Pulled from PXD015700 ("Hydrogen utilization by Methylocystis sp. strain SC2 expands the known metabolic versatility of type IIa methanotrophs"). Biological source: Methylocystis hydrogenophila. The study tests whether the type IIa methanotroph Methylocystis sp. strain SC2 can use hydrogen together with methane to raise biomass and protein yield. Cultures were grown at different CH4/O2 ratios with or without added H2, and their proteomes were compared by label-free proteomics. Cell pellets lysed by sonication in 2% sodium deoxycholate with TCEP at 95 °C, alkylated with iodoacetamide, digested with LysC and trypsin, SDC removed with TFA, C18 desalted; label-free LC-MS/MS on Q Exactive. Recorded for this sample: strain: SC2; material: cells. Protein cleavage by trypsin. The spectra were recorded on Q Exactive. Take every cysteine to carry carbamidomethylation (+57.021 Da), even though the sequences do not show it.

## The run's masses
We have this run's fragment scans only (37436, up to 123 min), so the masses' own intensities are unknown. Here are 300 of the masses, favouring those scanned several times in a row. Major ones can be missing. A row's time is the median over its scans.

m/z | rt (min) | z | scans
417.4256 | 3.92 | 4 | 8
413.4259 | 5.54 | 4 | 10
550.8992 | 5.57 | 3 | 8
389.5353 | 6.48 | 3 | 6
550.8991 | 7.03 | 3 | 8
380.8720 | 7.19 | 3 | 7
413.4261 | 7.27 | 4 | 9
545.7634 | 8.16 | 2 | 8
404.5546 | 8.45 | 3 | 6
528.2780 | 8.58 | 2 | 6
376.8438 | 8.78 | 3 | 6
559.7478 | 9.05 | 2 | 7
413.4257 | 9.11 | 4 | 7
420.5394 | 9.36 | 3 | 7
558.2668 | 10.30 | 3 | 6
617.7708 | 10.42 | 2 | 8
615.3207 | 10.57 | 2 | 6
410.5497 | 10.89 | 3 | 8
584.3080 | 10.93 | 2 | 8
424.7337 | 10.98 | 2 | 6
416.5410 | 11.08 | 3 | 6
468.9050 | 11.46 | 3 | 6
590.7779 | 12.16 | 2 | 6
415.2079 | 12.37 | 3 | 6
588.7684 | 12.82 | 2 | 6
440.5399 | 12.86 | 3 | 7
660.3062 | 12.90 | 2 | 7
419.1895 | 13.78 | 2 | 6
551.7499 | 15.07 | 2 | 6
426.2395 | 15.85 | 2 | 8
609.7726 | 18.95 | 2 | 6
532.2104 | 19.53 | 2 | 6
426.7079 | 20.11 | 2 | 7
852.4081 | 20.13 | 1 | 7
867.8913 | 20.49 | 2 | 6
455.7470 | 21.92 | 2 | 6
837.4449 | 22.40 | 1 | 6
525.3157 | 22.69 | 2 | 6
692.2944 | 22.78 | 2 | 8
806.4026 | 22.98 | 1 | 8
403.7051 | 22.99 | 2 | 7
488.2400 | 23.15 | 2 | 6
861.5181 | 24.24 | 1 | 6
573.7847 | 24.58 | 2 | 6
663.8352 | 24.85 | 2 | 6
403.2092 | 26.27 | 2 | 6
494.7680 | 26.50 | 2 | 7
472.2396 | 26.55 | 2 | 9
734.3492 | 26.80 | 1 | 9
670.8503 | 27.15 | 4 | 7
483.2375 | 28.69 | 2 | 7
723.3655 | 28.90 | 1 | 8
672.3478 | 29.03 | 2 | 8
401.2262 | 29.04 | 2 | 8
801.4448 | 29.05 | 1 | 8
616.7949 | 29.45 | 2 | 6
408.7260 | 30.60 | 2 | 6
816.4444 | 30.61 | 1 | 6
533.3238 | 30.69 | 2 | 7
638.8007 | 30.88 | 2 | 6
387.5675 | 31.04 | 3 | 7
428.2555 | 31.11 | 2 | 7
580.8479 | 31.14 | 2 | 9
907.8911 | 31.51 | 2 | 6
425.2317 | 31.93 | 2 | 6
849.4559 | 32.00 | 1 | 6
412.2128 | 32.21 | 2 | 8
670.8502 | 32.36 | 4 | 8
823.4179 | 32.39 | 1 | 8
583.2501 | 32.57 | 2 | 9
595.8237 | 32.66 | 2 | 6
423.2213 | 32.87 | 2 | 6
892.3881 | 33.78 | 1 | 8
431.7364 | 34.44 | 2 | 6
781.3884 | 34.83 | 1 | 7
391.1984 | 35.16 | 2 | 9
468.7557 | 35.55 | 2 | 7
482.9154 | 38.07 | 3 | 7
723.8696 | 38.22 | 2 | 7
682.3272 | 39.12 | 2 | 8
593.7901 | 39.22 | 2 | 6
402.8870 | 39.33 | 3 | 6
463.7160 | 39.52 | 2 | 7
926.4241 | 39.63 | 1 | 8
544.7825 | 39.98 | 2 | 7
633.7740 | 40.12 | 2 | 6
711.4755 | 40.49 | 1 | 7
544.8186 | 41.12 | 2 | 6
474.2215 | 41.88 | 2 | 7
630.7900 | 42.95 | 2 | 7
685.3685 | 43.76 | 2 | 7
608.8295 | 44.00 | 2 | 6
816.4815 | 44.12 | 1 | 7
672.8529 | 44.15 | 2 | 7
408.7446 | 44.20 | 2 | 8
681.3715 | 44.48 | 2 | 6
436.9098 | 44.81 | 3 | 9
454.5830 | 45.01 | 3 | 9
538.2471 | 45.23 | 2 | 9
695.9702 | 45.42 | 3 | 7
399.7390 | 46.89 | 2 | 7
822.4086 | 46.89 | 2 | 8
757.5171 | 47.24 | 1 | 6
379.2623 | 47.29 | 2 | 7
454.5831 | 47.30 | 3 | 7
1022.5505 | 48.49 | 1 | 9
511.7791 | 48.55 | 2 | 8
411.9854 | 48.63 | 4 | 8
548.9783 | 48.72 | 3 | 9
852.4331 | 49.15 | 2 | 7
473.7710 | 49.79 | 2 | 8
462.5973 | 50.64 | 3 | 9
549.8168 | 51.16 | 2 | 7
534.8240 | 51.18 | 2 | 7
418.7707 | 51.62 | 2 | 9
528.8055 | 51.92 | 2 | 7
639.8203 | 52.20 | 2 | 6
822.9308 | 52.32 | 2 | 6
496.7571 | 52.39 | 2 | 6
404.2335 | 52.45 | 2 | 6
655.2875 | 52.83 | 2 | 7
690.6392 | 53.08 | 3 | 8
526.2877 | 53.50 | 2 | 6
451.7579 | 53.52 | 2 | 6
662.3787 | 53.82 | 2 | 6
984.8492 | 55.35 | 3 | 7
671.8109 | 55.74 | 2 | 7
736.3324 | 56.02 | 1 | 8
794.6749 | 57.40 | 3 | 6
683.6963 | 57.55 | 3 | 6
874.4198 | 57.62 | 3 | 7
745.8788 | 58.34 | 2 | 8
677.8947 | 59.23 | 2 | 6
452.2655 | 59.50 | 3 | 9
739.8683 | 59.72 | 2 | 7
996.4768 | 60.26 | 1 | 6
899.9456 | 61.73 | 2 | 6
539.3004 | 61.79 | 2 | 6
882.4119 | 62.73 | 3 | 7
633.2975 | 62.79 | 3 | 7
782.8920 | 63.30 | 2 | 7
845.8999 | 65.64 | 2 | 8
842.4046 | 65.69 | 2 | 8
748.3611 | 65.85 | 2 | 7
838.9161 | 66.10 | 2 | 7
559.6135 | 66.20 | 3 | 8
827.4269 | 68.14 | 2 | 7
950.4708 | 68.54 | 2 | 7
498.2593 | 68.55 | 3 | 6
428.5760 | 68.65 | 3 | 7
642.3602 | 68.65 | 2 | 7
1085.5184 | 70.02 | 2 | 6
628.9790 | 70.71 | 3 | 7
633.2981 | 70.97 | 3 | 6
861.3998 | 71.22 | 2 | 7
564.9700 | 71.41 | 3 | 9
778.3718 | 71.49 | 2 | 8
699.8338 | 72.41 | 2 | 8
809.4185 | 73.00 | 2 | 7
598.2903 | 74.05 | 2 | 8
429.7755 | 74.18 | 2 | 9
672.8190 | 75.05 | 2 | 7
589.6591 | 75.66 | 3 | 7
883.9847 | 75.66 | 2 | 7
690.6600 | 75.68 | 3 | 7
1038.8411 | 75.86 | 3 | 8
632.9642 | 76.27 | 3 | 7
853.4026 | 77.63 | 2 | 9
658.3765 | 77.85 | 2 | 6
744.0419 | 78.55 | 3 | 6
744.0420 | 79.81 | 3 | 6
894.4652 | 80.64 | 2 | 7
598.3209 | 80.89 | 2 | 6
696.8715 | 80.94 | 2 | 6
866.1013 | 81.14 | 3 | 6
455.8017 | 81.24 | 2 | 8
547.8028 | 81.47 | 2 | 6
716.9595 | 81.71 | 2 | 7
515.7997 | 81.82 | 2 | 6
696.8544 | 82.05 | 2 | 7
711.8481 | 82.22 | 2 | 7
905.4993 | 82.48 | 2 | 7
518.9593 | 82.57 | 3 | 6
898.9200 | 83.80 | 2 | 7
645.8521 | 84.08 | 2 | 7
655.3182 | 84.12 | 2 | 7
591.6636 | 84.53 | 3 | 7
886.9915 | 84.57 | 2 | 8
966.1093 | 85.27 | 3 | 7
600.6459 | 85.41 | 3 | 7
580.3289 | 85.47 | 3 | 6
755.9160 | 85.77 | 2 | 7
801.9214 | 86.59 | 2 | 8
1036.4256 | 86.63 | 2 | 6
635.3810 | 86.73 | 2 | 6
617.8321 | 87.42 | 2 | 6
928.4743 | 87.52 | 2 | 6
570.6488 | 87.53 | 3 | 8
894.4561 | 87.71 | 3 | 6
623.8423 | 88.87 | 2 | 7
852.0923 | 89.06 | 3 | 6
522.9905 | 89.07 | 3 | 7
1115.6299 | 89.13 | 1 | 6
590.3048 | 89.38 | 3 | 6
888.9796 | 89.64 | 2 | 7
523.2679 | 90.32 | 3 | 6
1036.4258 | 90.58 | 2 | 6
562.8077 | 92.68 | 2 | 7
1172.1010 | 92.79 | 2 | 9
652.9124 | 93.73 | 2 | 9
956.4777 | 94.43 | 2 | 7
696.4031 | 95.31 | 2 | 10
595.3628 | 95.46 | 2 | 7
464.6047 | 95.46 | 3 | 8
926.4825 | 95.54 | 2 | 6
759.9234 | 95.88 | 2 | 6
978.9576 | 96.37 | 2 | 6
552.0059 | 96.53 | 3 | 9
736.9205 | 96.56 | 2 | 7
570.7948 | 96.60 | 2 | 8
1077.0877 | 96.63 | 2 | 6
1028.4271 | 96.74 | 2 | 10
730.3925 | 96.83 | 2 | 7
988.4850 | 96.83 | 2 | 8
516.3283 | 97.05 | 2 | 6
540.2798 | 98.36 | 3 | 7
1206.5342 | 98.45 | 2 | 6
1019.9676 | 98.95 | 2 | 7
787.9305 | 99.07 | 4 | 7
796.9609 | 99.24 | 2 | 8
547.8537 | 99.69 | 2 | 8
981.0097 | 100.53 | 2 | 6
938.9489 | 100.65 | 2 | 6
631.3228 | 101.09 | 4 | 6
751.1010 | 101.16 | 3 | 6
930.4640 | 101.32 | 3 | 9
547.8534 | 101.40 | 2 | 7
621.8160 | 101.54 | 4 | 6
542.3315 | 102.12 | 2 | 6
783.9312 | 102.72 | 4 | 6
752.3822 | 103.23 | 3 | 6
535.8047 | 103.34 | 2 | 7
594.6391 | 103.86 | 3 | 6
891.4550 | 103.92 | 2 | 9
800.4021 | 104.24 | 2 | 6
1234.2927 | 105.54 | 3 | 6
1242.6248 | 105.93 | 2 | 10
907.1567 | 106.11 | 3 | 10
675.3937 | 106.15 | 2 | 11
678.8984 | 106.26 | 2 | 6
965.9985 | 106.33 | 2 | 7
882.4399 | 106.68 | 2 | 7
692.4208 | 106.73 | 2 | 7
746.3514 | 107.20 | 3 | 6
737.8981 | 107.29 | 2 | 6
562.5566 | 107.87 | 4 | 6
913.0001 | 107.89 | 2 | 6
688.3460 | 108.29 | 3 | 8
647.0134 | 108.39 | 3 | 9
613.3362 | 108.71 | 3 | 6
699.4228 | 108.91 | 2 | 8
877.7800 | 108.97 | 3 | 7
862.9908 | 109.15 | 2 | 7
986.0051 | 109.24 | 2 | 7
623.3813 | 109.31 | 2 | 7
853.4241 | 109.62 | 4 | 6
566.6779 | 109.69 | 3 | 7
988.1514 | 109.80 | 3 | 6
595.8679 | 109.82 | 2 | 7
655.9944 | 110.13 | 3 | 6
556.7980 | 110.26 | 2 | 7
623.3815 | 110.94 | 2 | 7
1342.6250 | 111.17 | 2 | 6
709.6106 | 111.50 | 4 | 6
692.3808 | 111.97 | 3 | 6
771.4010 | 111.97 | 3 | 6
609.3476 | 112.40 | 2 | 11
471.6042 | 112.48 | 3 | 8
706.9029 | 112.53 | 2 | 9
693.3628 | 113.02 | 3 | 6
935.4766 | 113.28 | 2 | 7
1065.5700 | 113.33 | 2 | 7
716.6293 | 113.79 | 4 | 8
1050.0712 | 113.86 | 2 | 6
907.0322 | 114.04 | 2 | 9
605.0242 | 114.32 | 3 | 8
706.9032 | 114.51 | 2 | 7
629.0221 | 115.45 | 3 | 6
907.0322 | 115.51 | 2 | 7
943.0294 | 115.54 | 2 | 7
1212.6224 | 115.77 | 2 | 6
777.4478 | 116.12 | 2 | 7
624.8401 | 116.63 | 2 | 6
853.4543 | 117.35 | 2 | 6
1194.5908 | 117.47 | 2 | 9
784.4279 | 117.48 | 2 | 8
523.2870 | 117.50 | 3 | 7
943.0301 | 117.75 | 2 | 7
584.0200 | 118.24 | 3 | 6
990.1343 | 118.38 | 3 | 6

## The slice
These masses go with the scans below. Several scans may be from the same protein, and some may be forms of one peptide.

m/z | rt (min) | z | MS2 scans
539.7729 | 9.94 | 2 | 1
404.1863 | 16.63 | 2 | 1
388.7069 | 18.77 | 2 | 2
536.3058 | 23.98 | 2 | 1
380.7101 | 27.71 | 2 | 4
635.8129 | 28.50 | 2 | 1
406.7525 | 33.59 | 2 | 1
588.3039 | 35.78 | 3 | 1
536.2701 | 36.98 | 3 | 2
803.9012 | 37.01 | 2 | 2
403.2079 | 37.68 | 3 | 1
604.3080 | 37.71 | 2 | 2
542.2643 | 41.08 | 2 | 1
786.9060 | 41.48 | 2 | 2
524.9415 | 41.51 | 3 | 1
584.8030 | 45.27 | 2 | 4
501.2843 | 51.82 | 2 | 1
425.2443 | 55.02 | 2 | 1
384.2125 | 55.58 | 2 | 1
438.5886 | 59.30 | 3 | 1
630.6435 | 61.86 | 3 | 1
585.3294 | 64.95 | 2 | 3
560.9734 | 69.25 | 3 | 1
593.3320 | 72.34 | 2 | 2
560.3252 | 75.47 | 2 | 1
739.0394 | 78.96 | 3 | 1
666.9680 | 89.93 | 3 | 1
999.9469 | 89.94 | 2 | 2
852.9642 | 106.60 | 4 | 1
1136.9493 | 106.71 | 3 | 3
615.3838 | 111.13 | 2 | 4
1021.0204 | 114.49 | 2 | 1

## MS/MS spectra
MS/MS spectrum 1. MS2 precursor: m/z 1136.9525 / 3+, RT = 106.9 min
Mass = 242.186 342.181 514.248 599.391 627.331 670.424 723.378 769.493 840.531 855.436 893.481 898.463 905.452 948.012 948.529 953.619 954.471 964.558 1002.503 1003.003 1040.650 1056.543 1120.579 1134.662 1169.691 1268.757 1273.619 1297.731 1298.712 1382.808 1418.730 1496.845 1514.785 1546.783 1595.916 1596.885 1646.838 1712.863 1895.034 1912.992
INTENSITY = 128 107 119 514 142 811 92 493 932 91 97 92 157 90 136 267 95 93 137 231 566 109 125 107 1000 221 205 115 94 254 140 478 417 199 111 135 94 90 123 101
Ranked matches: {"LKPPFPANVGLYGCPTTVNNVESIAVAPTILR": 0.99}
Peak assignments: b2+ (242.186), internal PPF (342.181), y5+ (599.391), y6+ (670.424), y7+ (769.493), y8+ (840.531), b17-H2O++ (898.463), b18-H2O++ (948.012), y9+ (953.619), b9+ (964.558), y10+ (1040.650), y20++ (1056.543), b21++ (1120.579), b11+ (1134.662), y11+ (1169.691), y12+ (1268.757), b12+ (1297.731), y13+ (1382.808), y14+ (1496.845), b14+ (1514.785), y15+ (1595.916), b16+ (1712.863), y18+ (1895.034), b18+ (1912.992)

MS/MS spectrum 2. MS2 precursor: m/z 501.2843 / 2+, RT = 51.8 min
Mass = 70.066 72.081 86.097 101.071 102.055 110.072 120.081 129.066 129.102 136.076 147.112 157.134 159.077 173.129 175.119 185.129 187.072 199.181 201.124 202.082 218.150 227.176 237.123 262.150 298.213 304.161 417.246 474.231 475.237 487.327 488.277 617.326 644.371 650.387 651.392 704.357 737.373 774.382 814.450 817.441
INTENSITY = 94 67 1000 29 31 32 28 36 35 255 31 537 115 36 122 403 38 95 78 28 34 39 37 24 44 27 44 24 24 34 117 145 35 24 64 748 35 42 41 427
Ranked matches: {"ALISEAIER": 0.99}
Peak assignments: imm L/I (86.097), imm E (102.055), a2+ (157.134), internal IS-CO (173.129), y1+ (175.119), b2+ (185.129), internal LI-CO (199.181), internal IS (201.124), internal LI (227.176), b3+ (298.213), y2+ (304.161), y3+ (417.246), y5+ (617.326), y6+ (704.357), y7+ (817.441)

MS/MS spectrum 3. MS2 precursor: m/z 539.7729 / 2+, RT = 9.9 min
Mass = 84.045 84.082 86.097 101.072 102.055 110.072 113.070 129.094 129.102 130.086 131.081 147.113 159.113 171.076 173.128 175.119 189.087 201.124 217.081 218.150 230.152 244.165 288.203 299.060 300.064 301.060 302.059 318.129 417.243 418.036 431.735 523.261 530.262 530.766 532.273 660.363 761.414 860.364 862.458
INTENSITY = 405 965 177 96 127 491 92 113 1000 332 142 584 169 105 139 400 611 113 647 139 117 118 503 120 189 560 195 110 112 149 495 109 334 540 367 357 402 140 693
Ranked matches: {"SETTKDEIR": 0.99}
Peak assignments: imm E-H2O (84.045), imm K-NH3 (84.082), imm L/I (86.097), imm E (102.055), y1+ (175.119), a2+ (189.087), b2+ (217.081), y2+ (288.203), b3+ (318.129), y3+ (417.243), y7++ (431.735), parent-H2O++ (530.766), y4+ (532.273), y5+ (660.363), y6+ (761.414), y7+ (862.458)

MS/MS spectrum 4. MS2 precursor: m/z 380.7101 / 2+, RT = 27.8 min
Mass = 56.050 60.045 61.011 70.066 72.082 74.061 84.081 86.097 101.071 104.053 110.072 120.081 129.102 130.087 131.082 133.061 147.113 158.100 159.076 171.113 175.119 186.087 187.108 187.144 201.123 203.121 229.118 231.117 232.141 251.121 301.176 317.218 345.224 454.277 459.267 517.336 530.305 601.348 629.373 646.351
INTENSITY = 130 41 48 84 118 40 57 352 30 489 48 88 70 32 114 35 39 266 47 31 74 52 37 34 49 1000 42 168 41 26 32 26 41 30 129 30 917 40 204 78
Ranked matches: {"MVANIGR": 0.99}
Peak assignments: imm V (72.082), imm L/I (86.097), imm M (104.053), internal VA (171.113), y1+ (175.119), internal AN (186.087), a2+ (203.121), b2+ (231.117), y2+ (232.141), y3+ (345.224), y4+ (459.267), y5+ (530.305), y6+ (629.373)

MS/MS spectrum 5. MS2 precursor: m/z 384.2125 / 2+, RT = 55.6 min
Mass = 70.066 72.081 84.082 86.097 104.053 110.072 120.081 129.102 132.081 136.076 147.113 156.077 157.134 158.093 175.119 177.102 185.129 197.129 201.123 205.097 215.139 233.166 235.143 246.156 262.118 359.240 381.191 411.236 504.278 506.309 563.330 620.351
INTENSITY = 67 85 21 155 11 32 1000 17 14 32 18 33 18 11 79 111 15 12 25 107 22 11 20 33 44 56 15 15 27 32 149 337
Ranked matches: {"FGGFLAR": 0.99}
Peak assignments: imm L/I (86.097), imm F (120.081), internal LA-CO (157.134), y1-NH3+ (158.093), y1+ (175.119), a2+ (177.102), internal LA (185.129), b2+ (205.097), y2+ (246.156), b3+ (262.118), y3+ (359.240), y4+ (506.309), y5+ (563.330), y6+ (620.351)

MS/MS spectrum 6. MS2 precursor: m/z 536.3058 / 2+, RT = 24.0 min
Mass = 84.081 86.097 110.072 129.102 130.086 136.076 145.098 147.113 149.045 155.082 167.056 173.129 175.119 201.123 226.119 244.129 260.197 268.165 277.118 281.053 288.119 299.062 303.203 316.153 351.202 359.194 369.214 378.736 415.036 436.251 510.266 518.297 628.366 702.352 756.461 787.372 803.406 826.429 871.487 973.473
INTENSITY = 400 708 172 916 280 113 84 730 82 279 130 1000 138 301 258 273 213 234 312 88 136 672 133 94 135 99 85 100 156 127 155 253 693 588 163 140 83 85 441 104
Ranked matches: {"SLDKPVEGVK": 0.99}
Peak assignments: imm K-NH3 (84.081), imm L/I (86.097), y1-H2O+ (129.102), y1-NH3+ (130.086), y1+ (147.113), a2+ (173.129), b2+ (201.123), internal DK (244.129), y3+ (303.203), b3+ (316.153), y7++ (378.736), y8++ (436.251), y6+ (628.366), y7+ (756.461), b8+ (826.429), y8+ (871.487)

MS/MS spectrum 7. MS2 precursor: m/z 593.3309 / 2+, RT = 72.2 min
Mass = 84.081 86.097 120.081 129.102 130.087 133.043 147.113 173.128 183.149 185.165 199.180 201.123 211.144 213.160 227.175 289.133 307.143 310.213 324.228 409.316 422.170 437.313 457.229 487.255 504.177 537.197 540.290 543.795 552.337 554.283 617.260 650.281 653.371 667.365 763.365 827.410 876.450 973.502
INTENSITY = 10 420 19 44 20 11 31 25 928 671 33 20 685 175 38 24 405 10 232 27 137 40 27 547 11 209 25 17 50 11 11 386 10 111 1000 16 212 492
Ranked matches: {"VIPIIIDDCK": 0.99}
Peak assignments: imm K-NH3 (84.081), imm L/I (86.097), y1-H2O+ (129.102), y1-NH3+ (130.087), imm C(cam) (133.043), y1+ (147.113), internal IP-CO (183.149), a2+ (185.165), internal II-CO (199.180), internal IP (211.144), b2+ (213.160), internal II (227.175), y2-H2O+ (289.133), y2+ (307.143), b3+ (310.213), internal IPI (324.228), y3+ (422.170), internal IPII (437.313), internal IIDD (457.229), y8++ (487.255), internal IDDC (504.177), y4+ (537.197), y9++ (543.795), internal PIIID (552.337), y5+ (650.281), internal PIIIDD (667.365), y6+ (763.365), y7+ (876.450), y8+ (973.502)

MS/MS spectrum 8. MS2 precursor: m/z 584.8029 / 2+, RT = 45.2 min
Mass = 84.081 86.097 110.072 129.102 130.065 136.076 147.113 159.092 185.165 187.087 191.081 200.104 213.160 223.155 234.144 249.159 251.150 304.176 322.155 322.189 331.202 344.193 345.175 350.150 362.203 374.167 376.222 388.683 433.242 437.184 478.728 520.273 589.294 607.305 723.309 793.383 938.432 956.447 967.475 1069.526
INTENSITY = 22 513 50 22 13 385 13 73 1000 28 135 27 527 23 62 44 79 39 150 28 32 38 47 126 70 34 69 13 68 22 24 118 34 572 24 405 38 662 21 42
Ranked matches: {"VIYWSSAQSK": 0.99}
Peak assignments: imm K-NH3 (84.081), imm L/I (86.097), y1-H2O+ (129.102), imm Y (136.076), y1+ (147.113), imm W (159.092), a2+ (185.165), internal AQ (200.104), b2+ (213.160), y2+ (234.144), internal YW-CO (322.155), y3-H2O+ (344.193), y3-NH3+ (345.175), internal YW (350.150), y3+ (362.203), internal SSAQ (374.167), b3+ (376.222), y7-NH3++ (388.683), y4+ (433.242), internal YWS (437.184), y8++ (478.728), y5+ (520.273), y6-H2O+ (589.294), y6+ (607.305), y7+ (793.383), y8-H2O+ (938.432), y8+ (956.447), y9+ (1069.526)

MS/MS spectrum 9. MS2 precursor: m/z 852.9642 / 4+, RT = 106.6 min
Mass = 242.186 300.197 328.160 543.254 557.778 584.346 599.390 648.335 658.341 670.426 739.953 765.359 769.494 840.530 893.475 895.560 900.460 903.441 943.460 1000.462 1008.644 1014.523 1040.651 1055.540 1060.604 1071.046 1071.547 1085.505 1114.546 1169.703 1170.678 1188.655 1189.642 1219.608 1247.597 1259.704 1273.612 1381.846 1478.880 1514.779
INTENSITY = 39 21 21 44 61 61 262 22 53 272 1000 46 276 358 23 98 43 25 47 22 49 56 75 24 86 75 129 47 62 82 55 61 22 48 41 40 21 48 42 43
Same neutral mass as scan 1, at another charge and at about the same time. Recurring here: scan 1's b2+, b14+, y5+, y6+, y7+, y8+ and y10+.
Ranked matches: {"LKPPFPANVGLYGCPTTVNNVESIAVAPTILR": 0.90}
Peak assignments: b2+ (242.186), y5++ (300.197), internal VNN (328.160), y5+ (599.390), y6+ (670.426), y7+ (769.494), y8+ (840.530), y10+ (1040.651), b20++ (1071.046), b20++ isotope (1071.547), b23-H2O++ (1219.608), b14+ (1514.779)

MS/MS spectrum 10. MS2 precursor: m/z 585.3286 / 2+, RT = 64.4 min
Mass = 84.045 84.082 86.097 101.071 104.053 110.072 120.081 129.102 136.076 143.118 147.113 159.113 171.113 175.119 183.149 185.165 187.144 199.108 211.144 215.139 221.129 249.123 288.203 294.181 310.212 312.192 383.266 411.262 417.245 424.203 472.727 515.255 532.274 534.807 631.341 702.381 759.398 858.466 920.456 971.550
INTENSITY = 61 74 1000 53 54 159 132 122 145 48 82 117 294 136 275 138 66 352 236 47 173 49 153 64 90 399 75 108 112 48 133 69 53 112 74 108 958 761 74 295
Ranked matches: {"TPIVGAVDELR": 0.99}
Peak assignments: imm E-H2O (84.045), imm L/I (86.097), a2+ (171.113), y1+ (175.119), internal PI-CO (183.149), b2+ (199.108), internal PI (211.144), y2+ (288.203), b3-H2O+ (294.181), internal PIV (310.212), b3+ (312.192), a4+ (383.266), b4+ (411.262), y3+ (417.245), y4+ (532.274), y10++ (534.807), y5+ (631.341), y6+ (702.381), y7+ (759.398), y8+ (858.466), y9+ (971.550)

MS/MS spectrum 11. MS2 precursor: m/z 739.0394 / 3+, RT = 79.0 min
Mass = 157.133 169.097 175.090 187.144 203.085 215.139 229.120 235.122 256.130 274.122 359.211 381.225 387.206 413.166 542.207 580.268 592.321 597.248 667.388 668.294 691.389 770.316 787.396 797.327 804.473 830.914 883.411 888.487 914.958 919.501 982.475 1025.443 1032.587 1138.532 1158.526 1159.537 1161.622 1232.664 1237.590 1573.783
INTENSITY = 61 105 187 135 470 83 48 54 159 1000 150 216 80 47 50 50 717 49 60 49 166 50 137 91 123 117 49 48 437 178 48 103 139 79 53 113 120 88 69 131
Ranked matches: {"MAALPASPDEAELDLVPNPHK": 0.99}
Peak assignments: internal PA (169.097), a2+ (175.090), b2+ (203.085), internal LD (229.120), internal PAS (256.130), b3+ (274.122), a4+ (359.211), y3+ (381.225), b4+ (387.206), internal PDEA (413.166), internal PDEAE (542.207), y5+ (592.321), internal PASPDE (597.248), y6+ (691.389), y14++ (787.396), y7+ (804.473), y15++ (830.914), y17++ (914.958), y8+ (919.501), y9+ (1032.587), y10+ (1161.622), y11+ (1232.664), y14+ (1573.783)

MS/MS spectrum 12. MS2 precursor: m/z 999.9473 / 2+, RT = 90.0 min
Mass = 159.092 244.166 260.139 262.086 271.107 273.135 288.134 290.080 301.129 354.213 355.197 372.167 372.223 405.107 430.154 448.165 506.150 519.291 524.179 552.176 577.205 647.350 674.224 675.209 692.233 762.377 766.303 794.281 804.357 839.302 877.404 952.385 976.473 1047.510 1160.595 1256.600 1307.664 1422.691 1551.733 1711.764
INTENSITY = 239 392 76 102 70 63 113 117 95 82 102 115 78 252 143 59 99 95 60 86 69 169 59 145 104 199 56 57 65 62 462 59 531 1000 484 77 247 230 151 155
Ranked matches: {"WTCEDFLAVDDQFQPK": 0.99}
Peak assignments: imm W (159.092), y2+ (244.166), a2+ (260.139), internal TC (262.086), b2+ (288.134), internal CE (290.080), y3-H2O+ (354.213), y3-NH3+ (355.197), y3+ (372.223), internal CED (405.107), b3-H2O+ (430.154), b3+ (448.165), y4+ (519.291), internal CEDF (552.176), b4+ (577.205), y5+ (647.350), b5-H2O+ (674.224), b5+ (692.233), y6+ (762.377), b6+ (839.302), y7+ (877.404), b7+ (952.385), y8+ (976.473), y9+ (1047.510), y10+ (1160.595), y11+ (1307.664), y12+ (1422.691), y13+ (1551.733), y14+ (1711.764)

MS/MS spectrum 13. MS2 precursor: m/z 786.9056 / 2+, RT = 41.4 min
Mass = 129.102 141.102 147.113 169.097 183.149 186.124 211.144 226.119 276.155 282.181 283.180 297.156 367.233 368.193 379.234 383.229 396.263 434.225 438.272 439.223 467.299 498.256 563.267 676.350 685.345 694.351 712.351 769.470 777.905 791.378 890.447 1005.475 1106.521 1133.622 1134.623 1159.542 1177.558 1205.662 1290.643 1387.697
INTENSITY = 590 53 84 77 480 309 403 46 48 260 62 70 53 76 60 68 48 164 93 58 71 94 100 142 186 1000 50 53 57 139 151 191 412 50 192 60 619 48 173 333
Ranked matches: {"GKPLATDVDIEGTEK": 0.99}
Peak assignments: y1-H2O+ (129.102), y1+ (147.113), b2-NH3+ (169.097), internal PL-CO (183.149), b2+ (186.124), internal PL (211.144), y2+ (276.155), internal PLA (282.181), b3+ (283.180), b4-NH3+ (379.234), internal PLAT (383.229), b4+ (396.263), y4+ (434.225), b5+ (467.299), internal PLATD (498.256), y5+ (563.267), y6+ (676.350), y13-H2O++ (685.345), y13++ (694.351), parent-H2O++ (777.905), y7+ (791.378), y8+ (890.447), y9+ (1005.475), y10+ (1106.521), y11-H2O+ (1159.542), y11+ (1177.558), y12+ (1290.643), y13+ (1387.697)

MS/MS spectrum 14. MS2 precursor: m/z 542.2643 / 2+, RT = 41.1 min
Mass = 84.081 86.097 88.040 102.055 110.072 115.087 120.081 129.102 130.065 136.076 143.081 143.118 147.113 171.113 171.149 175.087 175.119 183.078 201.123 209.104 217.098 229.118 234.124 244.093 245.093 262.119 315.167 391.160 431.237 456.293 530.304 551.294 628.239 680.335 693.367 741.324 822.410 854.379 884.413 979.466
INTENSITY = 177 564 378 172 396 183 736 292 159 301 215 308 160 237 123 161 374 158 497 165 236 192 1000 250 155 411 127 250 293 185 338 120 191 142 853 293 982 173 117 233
Ranked matches: {"NFEYVNAAR": 0.99}
Peak assignments: imm E (102.055), internal AA-CO (115.087), imm F (120.081), imm Y (136.076), internal AA (143.081), y1+ (175.119), a2+ (234.124), b2-NH3+ (245.093), b2+ (262.119), b3+ (391.160), y4+ (431.237), y5+ (530.304), y6+ (693.367), y7+ (822.410)

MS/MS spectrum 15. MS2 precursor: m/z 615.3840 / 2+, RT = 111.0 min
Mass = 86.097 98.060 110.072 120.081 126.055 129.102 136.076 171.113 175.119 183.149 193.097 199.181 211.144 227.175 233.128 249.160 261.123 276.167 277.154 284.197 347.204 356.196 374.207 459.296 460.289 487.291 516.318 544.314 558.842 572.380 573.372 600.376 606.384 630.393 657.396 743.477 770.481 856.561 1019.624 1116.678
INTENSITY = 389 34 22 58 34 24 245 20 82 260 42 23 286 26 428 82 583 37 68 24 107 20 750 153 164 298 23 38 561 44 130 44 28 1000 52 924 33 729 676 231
Ranked matches: {"IPYLLGLIATR": 0.99}
Peak assignments: imm L/I (86.097), imm Y (136.076), internal LG (171.113), y1+ (175.119), a2+ (183.149), internal LL-CO (199.181), b2+ (211.144), internal LL (227.175), internal PY-CO (233.128), internal YL-CO (249.160), internal PY (261.123), y2+ (276.167), internal YL (277.154), internal LLG (284.197), y3+ (347.204), b3-H2O+ (356.196), b3+ (374.207), a4+ (459.296), y4+ (460.289), b4+ (487.291), internal PYLLG (544.314), y10++ (558.842), a5+ (572.380), y5+ (573.372), b5+ (600.376), parent-H2O++ (606.384), y6+ (630.393), b6+ (657.396), y7+ (743.477), b7+ (770.481), y8+ (856.561), y9+ (1019.624), y10+ (1116.678)

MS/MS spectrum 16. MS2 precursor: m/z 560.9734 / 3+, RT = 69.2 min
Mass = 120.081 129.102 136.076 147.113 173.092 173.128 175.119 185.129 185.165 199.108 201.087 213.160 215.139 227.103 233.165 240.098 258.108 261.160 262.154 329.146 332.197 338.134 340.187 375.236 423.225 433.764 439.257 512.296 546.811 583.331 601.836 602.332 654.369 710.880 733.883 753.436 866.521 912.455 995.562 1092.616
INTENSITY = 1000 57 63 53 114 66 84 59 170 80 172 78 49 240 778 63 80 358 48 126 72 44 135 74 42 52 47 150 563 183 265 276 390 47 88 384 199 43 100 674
Ranked matches: {"FLAEQPEIVAAHLSR": 0.99}
Peak assignments: imm F (120.081), internal AE-CO (173.092), y1+ (175.119), internal LA (185.129), internal IV-CO (185.165), internal PE-CO (199.108), internal AE (201.087), internal IV (213.160), internal PE (227.103), a2+ (233.165), internal EQ-H2O (240.098), internal EQ (258.108), b2+ (261.160), y2+ (262.154), internal AEQ (329.146), b3+ (332.197), internal PEI (340.187), y3+ (375.236), y8++ (433.764), internal PEIV (439.257), y4+ (512.296), y10++ (546.811), y5+ (583.331), y11-H2O++ (601.836), y11-NH3++ (602.332), y6+ (654.369), y13++ (710.880), y7+ (753.436), y8+ (866.521), y9+ (995.562), y10+ (1092.616)

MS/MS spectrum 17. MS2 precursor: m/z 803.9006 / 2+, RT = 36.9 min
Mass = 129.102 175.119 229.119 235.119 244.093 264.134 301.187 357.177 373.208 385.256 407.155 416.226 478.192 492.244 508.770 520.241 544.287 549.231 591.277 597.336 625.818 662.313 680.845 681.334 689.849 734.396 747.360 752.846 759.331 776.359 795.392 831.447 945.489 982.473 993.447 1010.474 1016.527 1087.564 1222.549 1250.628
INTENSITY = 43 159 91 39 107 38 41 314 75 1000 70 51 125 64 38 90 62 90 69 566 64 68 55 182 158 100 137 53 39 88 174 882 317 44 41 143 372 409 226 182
Ranked matches: {"IDQYAANPHPDPIR": 0.99}
Peak assignments: y1+ (175.119), b2+ (229.119), internal PH (235.119), internal DQ (244.093), b3+ (357.177), y3+ (385.256), internal DQY (407.155), y7++ (416.226), internal DQYA (478.192), a4+ (492.244), y9++ (508.770), b4+ (520.241), y10++ (544.287), b5+ (591.277), y5+ (597.336), y11++ (625.818), b6+ (662.313), y12-H2O++ (680.845), y12-NH3++ (681.334), y12++ (689.849), y6+ (734.396), y13++ (747.360), b7-NH3+ (759.331), b7+ (776.359), parent-NH3++ (795.392), y7+ (831.447), y8+ (945.489), a9+ (982.473), b9-NH3+ (993.447), b9+ (1010.474), y9+ (1016.527), y10+ (1087.564), b11+ (1222.549), y11+ (1250.628)

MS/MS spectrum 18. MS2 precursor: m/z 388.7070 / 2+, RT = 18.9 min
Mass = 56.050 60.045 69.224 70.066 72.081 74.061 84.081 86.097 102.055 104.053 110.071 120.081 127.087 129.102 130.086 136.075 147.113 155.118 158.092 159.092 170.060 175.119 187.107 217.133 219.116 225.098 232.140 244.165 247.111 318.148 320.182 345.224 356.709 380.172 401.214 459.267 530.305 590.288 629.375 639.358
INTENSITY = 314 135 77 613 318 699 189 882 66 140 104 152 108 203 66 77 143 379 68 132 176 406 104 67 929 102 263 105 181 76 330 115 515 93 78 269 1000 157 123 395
Relative to scan 4, the neutral mass is about 15.99 Da heavier. Recurring here: scan 4's y1+, y2+, y3+, y4+, y5+ and y6+. Moved by the same mass: scan 4's b2+ to 247.111.
Ranked matches: {"M[Oxidation]VANIGR": 0.99}
Peak assignments: imm V (72.081), imm L/I (86.097), imm M (104.053), y1-NH3+ (158.092), y1+ (175.119), a2+ (219.116), y2+ (232.140), b2+ (247.111), b3+ (318.148), y3+ (345.224), parent-CH4SO++ (356.709), y4+ (459.267), y5+ (530.305), y6+ (629.375)

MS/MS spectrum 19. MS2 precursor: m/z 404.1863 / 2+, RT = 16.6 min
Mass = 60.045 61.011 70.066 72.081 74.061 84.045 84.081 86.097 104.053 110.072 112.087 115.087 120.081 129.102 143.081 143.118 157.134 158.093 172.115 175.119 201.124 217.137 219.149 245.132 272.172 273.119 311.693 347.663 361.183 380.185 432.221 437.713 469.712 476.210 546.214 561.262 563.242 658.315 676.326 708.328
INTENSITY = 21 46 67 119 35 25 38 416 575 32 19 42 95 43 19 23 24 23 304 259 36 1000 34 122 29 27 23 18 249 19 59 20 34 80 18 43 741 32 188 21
Ranked matches: {"MLSDADR": 0.99}
Peak assignments: imm S (60.045), imm L/I (86.097), imm M (104.053), imm R-NH3 (112.087), y1-NH3+ (158.093), y1+ (175.119), internal LS (201.124), a2+ (217.137), b2+ (245.132), y2-NH3+ (273.119), y3+ (361.183), y4+ (476.210), y5-NH3+ (546.214), y5+ (563.242), y6-H2O+ (658.315), y6+ (676.326)

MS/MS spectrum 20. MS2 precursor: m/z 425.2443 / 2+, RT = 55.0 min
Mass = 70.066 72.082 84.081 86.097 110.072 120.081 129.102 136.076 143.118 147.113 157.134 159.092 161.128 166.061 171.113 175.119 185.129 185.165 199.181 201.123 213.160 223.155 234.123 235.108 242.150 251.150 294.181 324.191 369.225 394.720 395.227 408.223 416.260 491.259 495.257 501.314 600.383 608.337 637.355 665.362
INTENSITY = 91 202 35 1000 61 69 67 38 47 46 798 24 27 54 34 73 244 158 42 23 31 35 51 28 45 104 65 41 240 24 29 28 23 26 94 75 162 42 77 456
Ranked matches: {"ALGLSNFK": 0.99}
Peak assignments: imm K-NH3 (84.081), imm L/I (86.097), imm F (120.081), y1-H2O+ (129.102), internal LG-CO (143.118), y1+ (147.113), a2+ (157.134), internal LG (171.113), b2+ (185.129), internal LS (201.123), b3+ (242.150), y2+ (294.181), y3+ (408.223), y4+ (495.257), y5+ (608.337), y6+ (665.362)

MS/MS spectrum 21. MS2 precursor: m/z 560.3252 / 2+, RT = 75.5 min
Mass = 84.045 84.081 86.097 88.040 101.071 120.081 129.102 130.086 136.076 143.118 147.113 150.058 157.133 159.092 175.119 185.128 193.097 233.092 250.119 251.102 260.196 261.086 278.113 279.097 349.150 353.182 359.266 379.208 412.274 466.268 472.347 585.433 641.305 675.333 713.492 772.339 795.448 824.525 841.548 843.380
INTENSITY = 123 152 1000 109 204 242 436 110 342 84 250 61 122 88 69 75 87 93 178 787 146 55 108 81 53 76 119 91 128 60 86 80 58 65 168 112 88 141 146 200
Ranked matches: {"DYQQLLVIK": 0.99}
Peak assignments: imm Q-NH3 (84.045), imm K-NH3 (84.081), imm L/I (86.097), a1+ (88.040), imm Q (101.071), y1-H2O+ (129.102), y1-NH3+ (130.086), imm Y (136.076), y1+ (147.113), a2+ (251.102), y2+ (260.196), b2-H2O+ (261.086), b2+ (279.097), y3+ (359.266), y4+ (472.347), y5+ (585.433), y6+ (713.492), y7-NH3+ (824.525), y7+ (841.548)

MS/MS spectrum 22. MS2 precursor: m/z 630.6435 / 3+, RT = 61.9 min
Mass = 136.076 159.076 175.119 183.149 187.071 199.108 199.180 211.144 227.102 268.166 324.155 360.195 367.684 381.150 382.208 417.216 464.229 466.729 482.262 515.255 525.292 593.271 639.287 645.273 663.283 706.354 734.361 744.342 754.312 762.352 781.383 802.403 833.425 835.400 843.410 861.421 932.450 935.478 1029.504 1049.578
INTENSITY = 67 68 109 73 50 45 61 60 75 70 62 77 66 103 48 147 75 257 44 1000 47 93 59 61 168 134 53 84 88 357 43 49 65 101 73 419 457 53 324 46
Ranked matches: {"EGGHPNAVVPPELEASMR": 0.99}
Peak assignments: a2+ (159.076), y1+ (175.119), b2+ (187.071), internal PE-CO (199.108), internal PE (227.102), internal PPE (324.155), b4+ (381.150), internal PNAV (382.208), y4+ (464.229), y8++ (466.729), y9++ (515.255), y5+ (593.271), b7-H2O+ (645.273), b7+ (663.283), y6+ (706.354), a8+ (734.361), b8-H2O+ (744.342), b8+ (762.352), a9+ (833.425), y7+ (835.400), b9-H2O+ (843.410), b9+ (861.421), y8+ (932.450), y9+ (1029.504)

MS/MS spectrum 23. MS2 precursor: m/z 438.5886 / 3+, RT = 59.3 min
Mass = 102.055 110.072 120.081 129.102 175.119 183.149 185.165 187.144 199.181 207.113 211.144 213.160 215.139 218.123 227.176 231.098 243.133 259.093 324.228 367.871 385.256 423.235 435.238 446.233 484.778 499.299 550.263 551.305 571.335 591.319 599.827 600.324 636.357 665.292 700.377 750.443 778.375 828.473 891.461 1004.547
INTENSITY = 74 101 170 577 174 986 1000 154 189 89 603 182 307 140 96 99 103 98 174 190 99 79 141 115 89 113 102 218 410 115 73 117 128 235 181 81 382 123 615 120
Compared with scan 7, this peptide measures about 128.10 Da heavier. Recurring here: scan 7's b2+. Shifted by that mass: that scan's y2+ to 435.238 (y3+ here), y3+ to 550.263 (y4+ here), y4+ to 665.292 (y5+ here), y5+ to 778.375 (y6+ here), y6+ to 891.461 (y7+ here).
Ranked matches: {"VIPIIIDDCKK": 0.99}
Peak assignments: y1-H2O+ (129.102), a2+ (185.165), b2+ (213.160), y3++ (218.123), internal IPI (324.228), y9+++ (367.871), y3+ (435.238), y7++ (446.233), y4+ (550.263), y9++ (551.305), y5+ (665.292), y6+ (778.375), y7+ (891.461), y8+ (1004.547)

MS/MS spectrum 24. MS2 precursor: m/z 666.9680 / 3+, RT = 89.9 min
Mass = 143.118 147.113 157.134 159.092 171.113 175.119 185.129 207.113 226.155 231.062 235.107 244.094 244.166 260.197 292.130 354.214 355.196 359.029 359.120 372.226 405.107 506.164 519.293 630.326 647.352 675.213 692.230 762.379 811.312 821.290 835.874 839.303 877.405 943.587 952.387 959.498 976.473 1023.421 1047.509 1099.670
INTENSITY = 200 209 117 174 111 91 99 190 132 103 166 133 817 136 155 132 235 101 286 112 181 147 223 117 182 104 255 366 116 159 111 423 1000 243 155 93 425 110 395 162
Same neutral mass as scan 12, at another charge and at about the same time. Recurring here: scan 12's y2+, y3+, y4+, y5+, y6+, y7+, y8+ and y9+.
Ranked matches: {"WTCEDFLAVDDQFQPK": 0.99}
Peak assignments: internal AV-CO (143.118), y1+ (147.113), internal LA-CO (157.134), imm W (159.092), internal AV (171.113), internal LA (185.129), y2-H2O+ (226.155), internal DD (231.062), internal DQ (244.094), y2+ (244.166), y3-H2O+ (354.214), y3-NH3+ (355.196), internal DDQ (359.120), y3+ (372.226), internal CED (405.107), y4+ (519.293), y5-NH3+ (630.326), y5+ (647.352), b5+ (692.230), y6+ (762.379), a6+ (811.312), b6-H2O+ (821.290), b6+ (839.303), y7+ (877.405), b7+ (952.387), y8+ (976.473), b8+ (1023.421), y9+ (1047.509)

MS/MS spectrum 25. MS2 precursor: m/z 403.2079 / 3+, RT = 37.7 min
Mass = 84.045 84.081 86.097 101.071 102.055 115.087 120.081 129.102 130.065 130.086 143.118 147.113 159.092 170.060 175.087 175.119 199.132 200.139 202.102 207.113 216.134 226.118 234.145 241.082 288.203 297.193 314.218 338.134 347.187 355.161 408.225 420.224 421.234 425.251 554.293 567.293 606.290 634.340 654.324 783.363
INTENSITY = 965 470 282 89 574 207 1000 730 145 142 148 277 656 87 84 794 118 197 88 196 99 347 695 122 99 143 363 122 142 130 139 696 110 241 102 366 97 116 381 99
Ranked matches: {"KAPQESFWSK": 0.99}
Peak assignments: imm E-H2O (84.045), imm K-NH3 (84.081), imm Q (101.071), imm E (102.055), imm F (120.081), y1-H2O+ (129.102), y1-NH3+ (130.086), y1+ (147.113), imm W (159.092), b2+ (200.139), y3-NH3++ (202.102), y2-H2O+ (216.134), internal PQ (226.118), y2+ (234.145), b3+ (297.193), internal PQE (355.161), b4-NH3+ (408.225), y3+ (420.224), b4+ (425.251), b5+ (554.293), y4+ (567.293), y5+ (654.324), y6+ (783.363)

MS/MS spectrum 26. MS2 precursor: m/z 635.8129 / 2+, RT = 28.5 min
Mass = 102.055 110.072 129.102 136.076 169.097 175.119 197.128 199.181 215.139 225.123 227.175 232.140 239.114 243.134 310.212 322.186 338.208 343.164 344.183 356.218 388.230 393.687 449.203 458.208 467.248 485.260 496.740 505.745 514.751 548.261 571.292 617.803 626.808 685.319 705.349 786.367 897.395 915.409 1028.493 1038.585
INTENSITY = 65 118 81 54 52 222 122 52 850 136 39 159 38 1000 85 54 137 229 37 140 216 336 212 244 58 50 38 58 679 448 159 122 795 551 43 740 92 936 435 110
Ranked matches: {"ELIETHCGGVR": 0.99}
Peak assignments: a1+ (102.055), imm H (110.072), y1+ (175.119), internal LI-CO (199.181), a2+ (215.139), b2-H2O+ (225.123), internal LI (227.175), internal TH (239.114), b2+ (243.134), b3-H2O+ (338.208), y6++ (343.164), internal IET (344.183), b3+ (356.218), y4+ (388.230), y7++ (393.687), y8-H2O++ (449.203), y8++ (458.208), b4-H2O+ (467.248), b4+ (485.260), y9-H2O++ (505.745), y9++ (514.751), y5+ (548.261), y10++ (571.292), parent-H2O++ (626.808), y6+ (685.319), b6-H2O+ (705.349), y7+ (786.367), y8-H2O+ (897.395), y8+ (915.409), y9+ (1028.493)

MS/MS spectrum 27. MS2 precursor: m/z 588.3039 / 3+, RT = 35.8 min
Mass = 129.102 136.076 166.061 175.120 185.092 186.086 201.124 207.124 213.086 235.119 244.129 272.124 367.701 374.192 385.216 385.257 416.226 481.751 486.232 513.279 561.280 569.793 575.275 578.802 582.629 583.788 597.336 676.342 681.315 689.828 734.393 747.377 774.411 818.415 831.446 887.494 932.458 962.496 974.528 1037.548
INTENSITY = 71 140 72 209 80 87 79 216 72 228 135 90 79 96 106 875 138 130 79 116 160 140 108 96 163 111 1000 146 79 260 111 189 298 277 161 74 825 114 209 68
Relative to scan 17, the neutral mass is about 156.10 Da heavier. Shared peaks include that scan's y1+, y3+, y5+, y6+, y7+ and y7++. Moved by the same mass: scan 17's b2+ to 385.216 (b3+ here), b3+ to 513.279 (b4+ here), b4+ to 676.342 (b5+ here), b5+ to 747.377 (b6+ here), b6+ to 818.415 (b7+ here).
Ranked matches: {"RIDQYAANPHPDPIR": 0.99}
Peak assignments: imm Y (136.076), y1+ (175.120), internal PD-CO (185.092), internal AN (186.086), internal PH-CO (207.124), internal PD (213.086), internal PH (235.119), y6++ (367.701), b6++ (374.192), b3+ (385.216), y3+ (385.257), y7++ (416.226), b4+ (513.279), b10-NH3++ (575.275), parent-NH3+++ (582.629), b10++ (583.788), y5+ (597.336), b5+ (676.342), b12-NH3++ (681.315), b12++ (689.828), y6+ (734.393), b6+ (747.377), b7+ (818.415), y7+ (831.446), b8+ (932.458)

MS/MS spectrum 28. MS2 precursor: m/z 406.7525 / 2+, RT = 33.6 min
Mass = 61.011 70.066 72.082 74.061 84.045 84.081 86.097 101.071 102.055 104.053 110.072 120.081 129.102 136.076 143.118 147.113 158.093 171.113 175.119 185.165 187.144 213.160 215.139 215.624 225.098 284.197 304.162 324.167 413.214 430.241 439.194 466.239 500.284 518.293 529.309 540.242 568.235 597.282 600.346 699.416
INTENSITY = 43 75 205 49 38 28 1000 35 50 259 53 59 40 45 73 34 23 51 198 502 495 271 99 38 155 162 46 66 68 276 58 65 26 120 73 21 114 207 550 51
Ranked matches: {"IVAVPSAR": 0.98}
Peak assignments: imm P (70.066), imm V (72.082), imm L/I (86.097), internal VA-CO (143.118), y1-NH3+ (158.093), internal VA (171.113), y1+ (175.119), a2+ (185.165), b2+ (213.160), y4++ (215.624), b3+ (284.197), y4-NH3+ (413.214), y4+ (430.241), y5+ (529.309), y6+ (600.346), y7+ (699.416)

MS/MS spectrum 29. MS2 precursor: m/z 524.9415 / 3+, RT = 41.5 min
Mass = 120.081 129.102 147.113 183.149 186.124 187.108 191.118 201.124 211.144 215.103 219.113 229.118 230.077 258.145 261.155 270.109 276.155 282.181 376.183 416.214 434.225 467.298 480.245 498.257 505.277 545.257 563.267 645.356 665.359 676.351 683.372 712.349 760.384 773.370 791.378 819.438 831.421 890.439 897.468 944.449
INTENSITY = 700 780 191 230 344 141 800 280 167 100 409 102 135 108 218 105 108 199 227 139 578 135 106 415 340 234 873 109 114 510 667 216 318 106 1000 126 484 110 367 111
The same neutral mass as scan 13, at another charge and at about the same time. Recurring here: that scan's b5+, y1+, y2+, y4+, y5+, y6+, y7+ and y8+.
Ranked matches: {"GKPLATDVDIEGTEK": 0.99}
Peak assignments: y1-H2O+ (129.102), y1+ (147.113), internal PL-CO (183.149), b2+ (186.124), internal DV-CO (187.108), internal DI-CO (201.124), internal PL (211.144), internal DV (215.103), internal DI (229.118), y2-H2O+ (258.145), y2+ (276.155), internal PLA (282.181), y4-H2O+ (416.214), y4+ (434.225), b5+ (467.298), internal PLATD (498.257), y5-H2O+ (545.257), y5+ (563.267), b7-H2O+ (665.359), y6+ (676.351), b7+ (683.372), y7-H2O+ (773.370), y7+ (791.378), y8+ (890.439), b9+ (897.468)

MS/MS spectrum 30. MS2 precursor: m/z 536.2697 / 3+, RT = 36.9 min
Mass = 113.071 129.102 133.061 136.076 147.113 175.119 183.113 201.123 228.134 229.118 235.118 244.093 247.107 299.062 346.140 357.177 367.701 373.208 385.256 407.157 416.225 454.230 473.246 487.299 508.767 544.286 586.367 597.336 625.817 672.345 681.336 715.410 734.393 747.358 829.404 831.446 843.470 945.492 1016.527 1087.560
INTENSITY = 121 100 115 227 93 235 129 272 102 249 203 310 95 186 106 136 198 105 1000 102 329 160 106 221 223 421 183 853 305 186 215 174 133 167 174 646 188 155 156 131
The same neutral mass as scan 17, in a different charge state and at about the same time. Recurring here: that scan's y7++, y8+, y9+, y9++, y10+, y10++, y11++ and y13++.
Ranked matches: {"IDQYAANPHPDPIR": 0.99}
Peak assignments: imm Y (136.076), y1+ (175.119), a2+ (201.123), b2+ (229.118), internal PH (235.118), internal DQ (244.093), b3+ (357.177), y6++ (367.701), y3+ (385.256), internal DQY (407.157), y7++ (416.225), y8++ (473.246), y9++ (508.767), y10++ (544.286), y5+ (597.336), y11++ (625.817), y12-NH3++ (681.336), y6+ (734.393), y13++ (747.358), y7+ (831.446), y8+ (945.492), y9+ (1016.527), y10+ (1087.560)

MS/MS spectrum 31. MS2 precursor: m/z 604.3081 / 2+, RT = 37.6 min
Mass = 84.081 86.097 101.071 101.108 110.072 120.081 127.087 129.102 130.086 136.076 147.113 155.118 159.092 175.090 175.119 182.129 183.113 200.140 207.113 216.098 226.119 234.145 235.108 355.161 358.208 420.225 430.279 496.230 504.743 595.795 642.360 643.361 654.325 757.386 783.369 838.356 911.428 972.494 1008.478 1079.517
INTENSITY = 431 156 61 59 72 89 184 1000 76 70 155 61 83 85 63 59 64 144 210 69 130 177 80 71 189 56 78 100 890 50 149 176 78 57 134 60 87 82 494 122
The same neutral mass as scan 25, at another charge and at about the same time. Recurring here: that scan's b2+, y1+, y2+, y3+, y5+ and y6+.
Ranked matches: {"KAPQESFWSK": 0.99}
Peak assignments: imm K-NH3 (84.081), imm Q (101.071), a1+ (101.108), imm F (120.081), y1-H2O+ (129.102), y1-NH3+ (130.086), y1+ (147.113), imm W (159.092), b2-H2O+ (182.129), b2-NH3+ (183.113), b2+ (200.140), internal SF-CO (207.113), internal PQ (226.119), y2+ (234.145), internal SF (235.108), internal PQE (355.161), y3+ (420.225), y8-NH3++ (496.230), y8++ (504.743), parent-NH3++ (595.795), y5+ (654.325), y6+ (783.369), y7+ (911.428), y8+ (1008.478), y9+ (1079.517)

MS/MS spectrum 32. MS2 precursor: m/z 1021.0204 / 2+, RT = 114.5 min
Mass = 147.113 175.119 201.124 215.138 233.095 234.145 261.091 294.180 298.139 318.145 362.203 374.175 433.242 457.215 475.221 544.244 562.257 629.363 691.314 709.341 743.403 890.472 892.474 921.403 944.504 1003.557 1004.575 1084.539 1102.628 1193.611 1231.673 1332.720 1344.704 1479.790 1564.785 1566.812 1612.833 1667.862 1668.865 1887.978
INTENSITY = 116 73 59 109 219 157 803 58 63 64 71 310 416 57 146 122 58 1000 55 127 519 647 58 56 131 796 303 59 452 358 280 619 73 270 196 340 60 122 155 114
Ranked matches: {"MELTSFSE[Methyl]VLFNPVAQSK": 0.55}
Peak assignments: y1+ (147.113), internal LT (215.138), a2+ (233.095), y2+ (234.145), b2+ (261.091), y3+ (362.203), b3+ (374.175), y4+ (433.242), b4-H2O+ (457.215), b4+ (475.221), b5-H2O+ (544.244), b5+ (562.257), y6+ (629.363), b6-H2O+ (691.314), y7+ (743.403), y8+ (890.472), b8-H2O+ (921.403), y9+ (1003.557), y10+ (1102.628), y12+ (1332.720), y13+ (1479.790), y14+ (1566.812), y15+ (1667.862), y15+ isotope (1668.865)

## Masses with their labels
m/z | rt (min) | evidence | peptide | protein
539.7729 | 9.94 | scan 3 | SETTKDEIR | Cytochrome bd-I ubiquinol oxidase subunit CydA (A0A3G8M7P5)
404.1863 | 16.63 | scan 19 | MLSDADR | nuoF
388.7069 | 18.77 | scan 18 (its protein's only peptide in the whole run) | M[Oxidation]VANIGR | DUF2892 domain-containing protein (A0A3G8M970) (rests on one peptide)
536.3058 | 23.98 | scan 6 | SLDKPVEGVK | Cytochrome bd-I ubiquinol oxidase subunit CydA (A0A3G8M7P5)
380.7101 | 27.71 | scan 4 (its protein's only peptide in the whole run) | MVANIGR | DUF2892 domain-containing protein (A0A3G8M970) (rests on one peptide)
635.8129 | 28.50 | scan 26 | ELIETHCGGVR | nuoF
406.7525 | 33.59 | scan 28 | IVAVPSAR | ppa
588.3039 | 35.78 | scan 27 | RIDQYAANPHPDPIR | nuoF
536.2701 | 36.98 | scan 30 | IDQYAANPHPDPIR | nuoF
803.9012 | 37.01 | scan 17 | IDQYAANPHPDPIR | nuoF
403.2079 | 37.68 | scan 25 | KAPQESFWSK | hdeA
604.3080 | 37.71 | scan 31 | KAPQESFWSK | hdeA
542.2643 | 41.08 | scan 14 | NFEYVNAAR | ABC transporter permease (A0ABX6EEE7)
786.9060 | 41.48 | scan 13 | GKPLATDVDIEGTEK | hdeA
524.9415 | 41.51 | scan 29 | GKPLATDVDIEGTEK | hdeA
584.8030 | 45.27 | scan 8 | VIYWSSAQSK | hdeA
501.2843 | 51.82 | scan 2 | ALISEAIER | ppa
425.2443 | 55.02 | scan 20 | ALGLSNFK | ABC transporter permease (A0ABX6EEE7)
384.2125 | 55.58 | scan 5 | FGGFLAR | ABC transporter permease (A0ABX6EEE7)
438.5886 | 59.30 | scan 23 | VIPIIIDDCKK | hdeA
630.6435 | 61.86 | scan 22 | EGGHPNAVVPPELEASMR | Cytochrome bd-I ubiquinol oxidase subunit CydA (A0A3G8M7P5)
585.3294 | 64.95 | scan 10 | TPIVGAVDELR | panC
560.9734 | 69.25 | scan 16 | FLAEQPEIVAAHLSR | Pseudouridine synthase (A0A3G8M0F8)
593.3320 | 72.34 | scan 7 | VIPIIIDDCK | hdeA
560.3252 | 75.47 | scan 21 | DYQQLLVIK | panC
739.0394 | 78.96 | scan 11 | MAALPASPDEAELDLVPNPHK | queF
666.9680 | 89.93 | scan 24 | WTCEDFLAVDDQFQPK | hdeA
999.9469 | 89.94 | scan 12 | WTCEDFLAVDDQFQPK | hdeA
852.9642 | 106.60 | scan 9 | LKPPFPANVGLYGCPTTVNNVESIAVAPTILR | nuoF
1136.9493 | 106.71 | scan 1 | LKPPFPANVGLYGCPTTVNNVESIAVAPTILR | nuoF
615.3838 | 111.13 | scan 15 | IPYLLGLIATR | Cytochrome bd-I ubiquinol oxidase subunit CydA (A0A3G8M7P5)
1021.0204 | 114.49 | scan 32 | MELTSFSE[Methyl]VLFNPVAQSK (uncertain) | Cytochrome bd-I ubiquinol oxidase subunit CydA (A0A3G8M7P5), if the peptide is right

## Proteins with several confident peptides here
- Scans 1, 9, 17, 19, 26, 27 and 30: 5 peptides of NADH-quinone oxidoreductase subunit F (nuoF, A0ABX6EIA7, Methylocystis rosea). These scans cover residues 1-7, 192-223, 265-275 and 416-430 of its 434 residues.
- Scans 2 and 28: 2 peptides of Inorganic pyrophosphatase (ppa, A0A3G8MAR8, Methylocystis rosea). These scans cover residues 106-113 and 164-172 of its 177 residues.
- Scans 3, 6, 15 and 22: 4 peptides of Cytochrome bd-I ubiquinol oxidase subunit CydA (EHO51_14210, A0A3G8M7P5, Methylocystis rosea). These scans cover residues 281-310 and 333-350 of its 523 residues. Scan 32 may belong here too.
- Scans 5, 14 and 20: 3 peptides of ABC transporter permease (F7D13_02655, A0ABX6EEE7, Methylocystis rosea). These scans cover residues 90-96 and 280-296 of its 391 residues.
- Scans 7, 8, 12, 13, 23, 24, 25, 29 and 31: 6 peptides of Probable acid stress chaperone HdeA (hdeA, A0A3G8MA77, Methylocystis rosea). These scans cover residues 30-55 and 57-91 of its 110 residues.
- Scans 10 and 21: 2 peptides of Pantothenate synthetase (panC, A0A3G8M841, Methylocystis rosea). These scans cover residues 5-15 and 155-163 of its 285 residues.